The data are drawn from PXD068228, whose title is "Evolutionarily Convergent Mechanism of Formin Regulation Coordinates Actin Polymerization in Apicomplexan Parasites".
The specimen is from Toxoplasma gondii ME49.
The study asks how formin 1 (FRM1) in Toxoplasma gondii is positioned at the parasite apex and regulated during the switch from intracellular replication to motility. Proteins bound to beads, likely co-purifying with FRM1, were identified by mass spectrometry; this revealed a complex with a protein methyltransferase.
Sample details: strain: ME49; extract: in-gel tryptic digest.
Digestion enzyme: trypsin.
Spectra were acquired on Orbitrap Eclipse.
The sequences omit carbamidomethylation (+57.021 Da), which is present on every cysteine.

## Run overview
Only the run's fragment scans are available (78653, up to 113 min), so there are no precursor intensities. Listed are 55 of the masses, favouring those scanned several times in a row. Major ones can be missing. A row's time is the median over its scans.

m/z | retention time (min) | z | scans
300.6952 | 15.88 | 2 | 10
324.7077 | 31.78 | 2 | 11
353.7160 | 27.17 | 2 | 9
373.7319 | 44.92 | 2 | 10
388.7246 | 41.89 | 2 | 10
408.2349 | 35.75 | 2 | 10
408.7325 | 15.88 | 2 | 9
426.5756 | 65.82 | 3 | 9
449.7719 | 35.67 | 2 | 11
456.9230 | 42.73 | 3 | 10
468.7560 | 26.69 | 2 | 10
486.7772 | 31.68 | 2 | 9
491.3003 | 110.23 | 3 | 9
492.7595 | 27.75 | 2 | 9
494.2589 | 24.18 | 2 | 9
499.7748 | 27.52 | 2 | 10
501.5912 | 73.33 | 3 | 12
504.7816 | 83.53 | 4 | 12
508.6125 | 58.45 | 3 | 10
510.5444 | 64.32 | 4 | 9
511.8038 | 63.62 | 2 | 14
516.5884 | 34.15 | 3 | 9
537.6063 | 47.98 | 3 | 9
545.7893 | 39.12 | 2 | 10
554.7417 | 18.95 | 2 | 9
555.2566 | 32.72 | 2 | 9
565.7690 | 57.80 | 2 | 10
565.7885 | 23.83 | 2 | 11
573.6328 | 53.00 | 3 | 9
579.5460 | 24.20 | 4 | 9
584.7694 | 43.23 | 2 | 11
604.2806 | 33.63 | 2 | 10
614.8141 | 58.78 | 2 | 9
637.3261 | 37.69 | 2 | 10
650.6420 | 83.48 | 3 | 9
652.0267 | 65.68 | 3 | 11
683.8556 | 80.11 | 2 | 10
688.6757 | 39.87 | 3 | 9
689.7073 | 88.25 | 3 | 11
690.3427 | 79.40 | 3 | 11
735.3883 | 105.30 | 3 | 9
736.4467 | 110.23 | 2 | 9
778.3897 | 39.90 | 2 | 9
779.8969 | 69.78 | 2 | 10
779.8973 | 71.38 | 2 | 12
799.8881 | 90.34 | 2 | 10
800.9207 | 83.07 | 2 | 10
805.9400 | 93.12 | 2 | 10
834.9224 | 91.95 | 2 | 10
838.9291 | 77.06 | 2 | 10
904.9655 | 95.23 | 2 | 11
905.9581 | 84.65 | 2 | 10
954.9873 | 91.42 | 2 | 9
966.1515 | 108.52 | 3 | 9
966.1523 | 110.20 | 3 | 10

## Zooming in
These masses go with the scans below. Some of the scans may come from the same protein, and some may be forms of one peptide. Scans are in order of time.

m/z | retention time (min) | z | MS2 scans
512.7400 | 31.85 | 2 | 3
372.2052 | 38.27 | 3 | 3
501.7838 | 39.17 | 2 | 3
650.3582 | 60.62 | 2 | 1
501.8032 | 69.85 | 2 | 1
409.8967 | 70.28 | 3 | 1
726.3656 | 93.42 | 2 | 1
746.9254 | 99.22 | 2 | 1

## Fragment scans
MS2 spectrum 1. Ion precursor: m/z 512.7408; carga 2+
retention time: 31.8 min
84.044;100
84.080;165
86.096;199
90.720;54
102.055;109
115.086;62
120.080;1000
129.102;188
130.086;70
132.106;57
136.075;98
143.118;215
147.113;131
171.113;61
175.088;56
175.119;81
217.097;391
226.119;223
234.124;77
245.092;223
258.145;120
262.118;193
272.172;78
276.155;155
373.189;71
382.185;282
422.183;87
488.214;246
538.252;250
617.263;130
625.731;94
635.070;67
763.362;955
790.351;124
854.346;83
Best hit: FNPQFDEK
Est. probability: 0.99
From: GAF domain-containing protein (TGME49_270800, S8GIX1)
Interpreted peaks: 147.113 [y1] | 276.155 [y2] | 538.252 [y4] | 763.362 [y6] | 382.185 [y6^2+] | 262.118 [b2] | 129.102 [y1-18] | 130.086 [y1-17] | 258.145 [y2-18] | 245.092 [b2-17] | 234.124 [a2] | 226.119 [internal PQ] | 373.189 [internal PQF] | 488.214 [internal PQFD] | 84.044 [imm(E-18)] | 84.080 [imm(K-17)] | 102.055 [imm(E)] | 120.080 [imm(F)]

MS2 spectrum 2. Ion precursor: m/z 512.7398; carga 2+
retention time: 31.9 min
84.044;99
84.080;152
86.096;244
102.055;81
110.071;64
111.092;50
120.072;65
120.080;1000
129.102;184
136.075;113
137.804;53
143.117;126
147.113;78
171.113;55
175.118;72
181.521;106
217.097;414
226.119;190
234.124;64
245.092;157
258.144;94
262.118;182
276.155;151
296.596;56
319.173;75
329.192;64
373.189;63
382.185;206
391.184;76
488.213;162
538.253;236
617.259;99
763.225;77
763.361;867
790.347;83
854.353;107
The same precursor as scan 1 and at about the same time. The peaks in common include that scan's b2, y1, y2, y4, y6 and y6^2+.
Best hit: FNPQFDEK
Est. probability: 0.99
From: GAF domain-containing protein (TGME49_270800, S8GIX1)
Interpreted peaks: 147.113 [y1] | 276.155 [y2] | 391.184 [y3] | 538.253 [y4] | 763.361 [y6] | 382.185 [y6^2+] | 262.118 [b2] | 129.102 [y1-18] | 258.144 [y2-18] | 245.092 [b2-17] | 234.124 [a2] | 226.119 [internal PQ] | 373.189 [internal PQF] | 488.213 [internal PQFD] | 617.259 [internal PQFDE] | 84.044 [imm(E-18)] | 84.080 [imm(K-17)] | 102.055 [imm(E)] | 120.080 [imm(F)]

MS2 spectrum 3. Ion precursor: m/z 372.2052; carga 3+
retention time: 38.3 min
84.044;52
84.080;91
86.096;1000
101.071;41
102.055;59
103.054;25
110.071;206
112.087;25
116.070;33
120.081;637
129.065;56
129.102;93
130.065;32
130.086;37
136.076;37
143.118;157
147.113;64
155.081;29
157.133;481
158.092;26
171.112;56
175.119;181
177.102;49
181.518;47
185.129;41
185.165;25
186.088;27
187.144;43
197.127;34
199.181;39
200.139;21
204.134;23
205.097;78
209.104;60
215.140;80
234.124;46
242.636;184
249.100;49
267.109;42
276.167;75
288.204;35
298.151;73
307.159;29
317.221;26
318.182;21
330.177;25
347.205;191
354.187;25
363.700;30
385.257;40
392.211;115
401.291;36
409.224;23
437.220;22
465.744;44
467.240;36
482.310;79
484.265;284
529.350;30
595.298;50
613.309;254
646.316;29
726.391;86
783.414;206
Best hit: AIFGLEHATR
Est. probability: 0.99
From: GAF domain-containing protein (TGME49_270800, S8GIX1)
Interpreted peaks: 175.119 [y1] | 276.167 [y2] | 347.205 [y3] | 484.265 [y4] | 242.636 [y4^2+] | 613.309 [y5] | 307.159 [y5^2+] | 726.391 [y6] | 363.700 [y6^2+] | 783.414 [y7] | 392.211 [y7^2+] | 465.744 [y8^2+] | 185.129 [b2] | 158.092 [y1-17] | 330.177 [y3-17] | 467.240 [y4-17] | 234.124 [y4-17^2+] | 595.298 [y5-18] | 298.151 [y5-18^2+] | 157.133 [a2] | 143.118 [internal GL-28] | 171.112 [internal GL] | 177.102 [internal FG-28] | 205.097 [internal FG] | 209.104 [internal HA] | 249.100 [internal EH-18] | 267.109 [internal EH] | 318.182 [internal IFG] | 84.044 [imm(E-18)] | 86.096 [imm(L/I)] | 102.055 [imm(E)] | 110.071 [imm(H)] | 112.087 [imm(R-17)] | 120.081 [imm(F)]

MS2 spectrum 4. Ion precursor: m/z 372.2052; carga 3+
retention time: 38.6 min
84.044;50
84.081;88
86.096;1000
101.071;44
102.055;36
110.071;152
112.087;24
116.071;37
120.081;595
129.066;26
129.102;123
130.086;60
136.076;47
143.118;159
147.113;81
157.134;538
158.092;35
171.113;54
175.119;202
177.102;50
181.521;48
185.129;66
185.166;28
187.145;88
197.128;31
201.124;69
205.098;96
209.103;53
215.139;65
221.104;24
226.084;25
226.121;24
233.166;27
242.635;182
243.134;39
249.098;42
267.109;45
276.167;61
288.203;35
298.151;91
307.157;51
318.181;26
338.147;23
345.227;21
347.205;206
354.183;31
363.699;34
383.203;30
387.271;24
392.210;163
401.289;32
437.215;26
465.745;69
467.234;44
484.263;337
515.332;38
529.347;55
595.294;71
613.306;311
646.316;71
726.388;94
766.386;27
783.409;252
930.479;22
Same precursor as scan 3 and at about the same time. Shared peaks include scan 3's y4^2+, y5, y5^2+, y6, y6^2+, y7, y7^2+ and y8^2+.
Best hit: AIFGLEHATR
Est. probability: 0.99
From: GAF domain-containing protein (TGME49_270800, S8GIX1)
Interpreted peaks: 175.119 [y1] | 276.167 [y2] | 347.205 [y3] | 484.263 [y4] | 242.635 [y4^2+] | 613.306 [y5] | 307.157 [y5^2+] | 726.388 [y6] | 363.699 [y6^2+] | 783.409 [y7] | 392.210 [y7^2+] | 930.479 [y8] | 465.745 [y8^2+] | 185.129 [b2] | 158.092 [y1-17] | 467.234 [y4-17] | 595.294 [y5-18] | 298.151 [y5-18^2+] | 766.386 [y7-17] | 383.203 [y7-18^2+] | 157.134 [a2] | 143.118 [internal GL-28] | 171.113 [internal GL] | 177.102 [internal FG-28] | 205.098 [internal FG] | 209.103 [internal HA] | 215.139 [internal LE-28] | 243.134 [internal LE] | 249.098 [internal EH-18] | 267.109 [internal EH] | 318.181 [internal IFG] | 338.147 [internal EHA] | 437.215 [internal GLEH] | 84.044 [imm(E-18)] | 86.096 [imm(L/I)] | 102.055 [imm(E)] | 110.071 [imm(H)] | 112.087 [imm(R-17)] | 120.081 [imm(F)]

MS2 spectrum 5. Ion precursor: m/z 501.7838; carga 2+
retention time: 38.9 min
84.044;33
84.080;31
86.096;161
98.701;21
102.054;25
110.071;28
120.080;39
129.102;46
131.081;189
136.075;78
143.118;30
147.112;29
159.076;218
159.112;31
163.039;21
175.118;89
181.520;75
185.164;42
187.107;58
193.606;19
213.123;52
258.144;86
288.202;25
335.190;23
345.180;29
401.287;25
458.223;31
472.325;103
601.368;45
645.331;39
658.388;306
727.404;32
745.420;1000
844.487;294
Best hit: SAVSGEALLR
Est. probability: 0.99
From: GAF domain-containing protein (TGME49_270800, S8GIX1)
Interpreted peaks: 175.118 [y1] | 288.202 [y2] | 401.287 [y3] | 472.325 [y4] | 601.368 [y5] | 658.388 [y6] | 745.420 [y7] | 844.487 [y8] | 159.076 [b2] | 258.144 [b3] | 345.180 [b4] | 727.404 [y7-18] | 131.081 [a2] | 159.112 [internal VS-28] | 187.107 [internal VS] | 84.044 [imm(E-18)] | 86.096 [imm(L/I)] | 102.054 [imm(E)]

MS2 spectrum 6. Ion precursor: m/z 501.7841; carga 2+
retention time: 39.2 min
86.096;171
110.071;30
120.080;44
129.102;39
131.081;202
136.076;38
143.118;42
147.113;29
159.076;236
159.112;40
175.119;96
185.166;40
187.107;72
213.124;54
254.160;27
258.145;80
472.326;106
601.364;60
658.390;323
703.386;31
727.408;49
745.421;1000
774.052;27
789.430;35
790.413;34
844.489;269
The same precursor as scan 5 and at about the same time. The peaks in common include that scan's b2, b3, y1, y4, y5, y6, y7 and y8.
Best hit: SAVSGEALLR
Est. probability: 0.99
From: GAF domain-containing protein (TGME49_270800, S8GIX1)
Interpreted peaks: 175.119 [y1] | 472.326 [y4] | 601.364 [y5] | 658.390 [y6] | 745.421 [y7] | 844.489 [y8] | 159.076 [b2] | 258.145 [b3] | 727.408 [y7-18] | 131.081 [a2] | 159.112 [internal VS-28] | 187.107 [internal VS] | 86.096 [imm(L/I)]

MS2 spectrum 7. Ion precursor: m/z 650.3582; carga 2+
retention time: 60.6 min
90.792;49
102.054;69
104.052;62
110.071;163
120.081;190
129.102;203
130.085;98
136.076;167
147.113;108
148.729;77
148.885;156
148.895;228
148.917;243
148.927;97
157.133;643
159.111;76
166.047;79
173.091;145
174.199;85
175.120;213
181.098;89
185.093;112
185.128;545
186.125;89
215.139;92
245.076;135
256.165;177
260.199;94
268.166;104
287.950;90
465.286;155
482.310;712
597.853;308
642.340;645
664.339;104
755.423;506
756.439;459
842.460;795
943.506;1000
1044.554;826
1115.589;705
Best hit: ALATTSLCPPLR
Est. probability: 0.99
From: GAF domain-containing protein (TGME49_270800, S8GIX1)
Interpreted peaks: 175.120 [y1] | 482.310 [y4] | 642.340 [y5] | 755.423 [y6] | 842.460 [y7] | 943.506 [y8] | 1044.554 [y9] | 1115.589 [y10] | 185.128 [b2] | 256.165 [b3] | 465.286 [y4-17] | 157.133 [a2] | 173.091 [internal AT]

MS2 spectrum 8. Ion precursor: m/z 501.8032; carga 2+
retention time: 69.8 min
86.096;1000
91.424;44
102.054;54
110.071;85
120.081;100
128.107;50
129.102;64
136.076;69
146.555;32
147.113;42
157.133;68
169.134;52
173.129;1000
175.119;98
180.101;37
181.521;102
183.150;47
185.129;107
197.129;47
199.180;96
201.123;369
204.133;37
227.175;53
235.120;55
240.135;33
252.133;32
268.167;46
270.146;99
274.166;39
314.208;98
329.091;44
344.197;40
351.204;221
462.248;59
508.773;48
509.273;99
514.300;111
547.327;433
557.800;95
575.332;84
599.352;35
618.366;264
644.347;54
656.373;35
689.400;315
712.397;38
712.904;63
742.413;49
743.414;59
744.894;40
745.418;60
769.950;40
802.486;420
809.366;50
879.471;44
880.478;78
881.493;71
Best hit: SILAAPVFGK
Est. probability: 0.99
From: GAF domain-containing protein (TGME49_270800, S8GIX1)
Interpreted peaks: 147.113 [y1] | 204.133 [y2] | 351.204 [y3] | 547.327 [y5] | 274.166 [y5^2+] | 618.366 [y6] | 689.400 [y7] | 802.486 [y8] | 201.123 [b2] | 314.208 [b3] | 129.102 [y1-18] | 173.129 [a2] | 157.133 [internal LA-28] | 169.134 [internal PV-28] | 185.129 [internal LA] | 197.129 [internal PV] | 199.180 [internal IL-28] | 227.175 [internal IL] | 240.135 [internal AAP] | 268.167 [internal APV] | 344.197 [internal PVF] | 86.096 [imm(L/I)] | 120.081 [imm(F)]

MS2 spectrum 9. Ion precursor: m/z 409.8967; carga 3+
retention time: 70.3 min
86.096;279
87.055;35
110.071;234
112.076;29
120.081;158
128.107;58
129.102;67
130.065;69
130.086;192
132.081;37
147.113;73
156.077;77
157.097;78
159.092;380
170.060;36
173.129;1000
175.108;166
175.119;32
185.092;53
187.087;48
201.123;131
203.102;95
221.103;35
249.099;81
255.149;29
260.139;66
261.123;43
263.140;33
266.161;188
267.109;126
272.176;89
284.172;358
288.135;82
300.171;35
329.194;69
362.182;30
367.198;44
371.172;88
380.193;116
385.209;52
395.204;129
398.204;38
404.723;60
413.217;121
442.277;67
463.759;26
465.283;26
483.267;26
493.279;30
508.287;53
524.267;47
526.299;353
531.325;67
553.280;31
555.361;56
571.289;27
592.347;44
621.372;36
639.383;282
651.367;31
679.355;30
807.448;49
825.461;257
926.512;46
Best hit: SLTTWILEHK
Est. probability: 0.99
From: GAF domain-containing protein (TGME49_270800, S8GIX1)
Interpreted peaks: 147.113 [y1] | 284.172 [y2] | 413.217 [y3] | 526.299 [y4] | 639.383 [y5] | 825.461 [y6] | 926.512 [y7] | 463.759 [y7^2+] | 201.123 [b2] | 129.102 [y1-18] | 130.086 [y1-17] | 266.161 [y2-18] | 395.204 [y3-18] | 508.287 [y4-18] | 621.372 [y5-18] | 807.448 [y6-18] | 404.723 [y6-17^2+] | 385.209 [b4-18] | 571.289 [b5-18] | 173.129 [a2] | 175.108 [internal TT-28] | 185.092 [internal TT-18] | 203.102 [internal TT] | 249.099 [internal EH-18] | 260.139 [internal TW-28] | 267.109 [internal EH] | 272.176 [internal WI-28] | 288.135 [internal TW] | 300.171 [internal WI] | 362.182 [internal LEH-18] | 380.193 [internal LEH] | 493.279 [internal ILEH] | 86.096 [imm(L/I)] | 110.071 [imm(H)] | 159.092 [imm(W)]

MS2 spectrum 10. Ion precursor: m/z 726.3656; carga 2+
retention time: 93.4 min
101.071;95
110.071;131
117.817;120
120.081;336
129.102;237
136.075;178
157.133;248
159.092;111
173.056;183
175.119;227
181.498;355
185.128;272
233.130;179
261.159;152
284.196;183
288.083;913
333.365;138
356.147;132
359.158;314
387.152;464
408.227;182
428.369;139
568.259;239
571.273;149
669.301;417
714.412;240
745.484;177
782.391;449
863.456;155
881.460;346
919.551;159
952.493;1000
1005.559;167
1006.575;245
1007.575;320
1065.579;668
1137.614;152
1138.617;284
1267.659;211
Best hit: DGDVIAVLTCFNK
Est. probability: 0.99
From: GAF domain-containing protein (TGME49_270800, S8GIX1)
Interpreted peaks: 261.159 [y2] | 408.227 [y3] | 568.259 [y4] | 669.301 [y5] | 782.391 [y6] | 881.460 [y7] | 952.493 [y8] | 1065.579 [y9] | 173.056 [b2] | 288.083 [b3] | 387.152 [b4] | 571.273 [b6] | 129.102 [y1-18] | 863.456 [y7-18] | 359.158 [a4] | 157.133 [internal IA-28] | 185.128 [internal IA] | 284.196 [internal VIA] | 120.081 [imm(F)]

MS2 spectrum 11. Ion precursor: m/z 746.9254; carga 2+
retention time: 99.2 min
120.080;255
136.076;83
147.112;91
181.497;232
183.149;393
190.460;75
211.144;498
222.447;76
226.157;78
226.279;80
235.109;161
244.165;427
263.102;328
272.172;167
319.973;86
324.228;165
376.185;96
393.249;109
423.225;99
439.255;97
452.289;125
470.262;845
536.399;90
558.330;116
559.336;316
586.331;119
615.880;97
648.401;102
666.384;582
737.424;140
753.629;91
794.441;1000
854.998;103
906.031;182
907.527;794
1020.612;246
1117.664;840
Best hit: FDLPLLGAPVPEPK
Est. probability: 0.99
From: GAF domain-containing protein (TGME49_270800, S8GIX1)
Interpreted peaks: 147.112 [y1] | 244.165 [y2] | 470.262 [y4] | 666.384 [y6] | 737.424 [y7] | 794.441 [y8] | 907.527 [y9] | 1020.612 [y10] | 1117.664 [y11] | 559.336 [y11^2+] | 615.880 [y12^2+] | 263.102 [b2] | 376.185 [b3] | 586.331 [b5] | 226.157 [y2-18] | 235.109 [a2] | 558.330 [a5] | 183.149 [internal LP-28] | 211.144 [internal LP] | 324.228 [internal LPL] | 423.225 [internal PVPE] | 439.255 [internal DLPL] | 452.289 [internal PLLGA] | 120.080 [imm(F)]

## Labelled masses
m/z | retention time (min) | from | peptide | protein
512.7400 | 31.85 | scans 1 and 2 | FNPQFDEK | GAF domain-containing protein (S8GIX1)
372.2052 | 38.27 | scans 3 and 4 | AIFGLEHATR | GAF domain-containing protein (S8GIX1)
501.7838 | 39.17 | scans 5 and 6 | SAVSGEALLR | GAF domain-containing protein (S8GIX1)
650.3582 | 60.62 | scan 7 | ALATTSLCPPLR | GAF domain-containing protein (S8GIX1)
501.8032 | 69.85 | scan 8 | SILAAPVFGK | GAF domain-containing protein (S8GIX1)
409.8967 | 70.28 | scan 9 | SLTTWILEHK | GAF domain-containing protein (S8GIX1)
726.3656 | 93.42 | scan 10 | DGDVIAVLTCFNK | GAF domain-containing protein (S8GIX1)
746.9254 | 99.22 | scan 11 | FDLPLLGAPVPEPK | GAF domain-containing protein (S8GIX1)

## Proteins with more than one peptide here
- Scans 1, 2, 3, 4, 5, 6, 7, 8, 9, 10 and 11: 8 peptides of GAF domain-containing protein (TGME49_270800, S8GIX1). These scans cover residues 121-132, 438-447, 456-465, 479-486, 493-515, 689-698 and 745-758 of its 783 residues.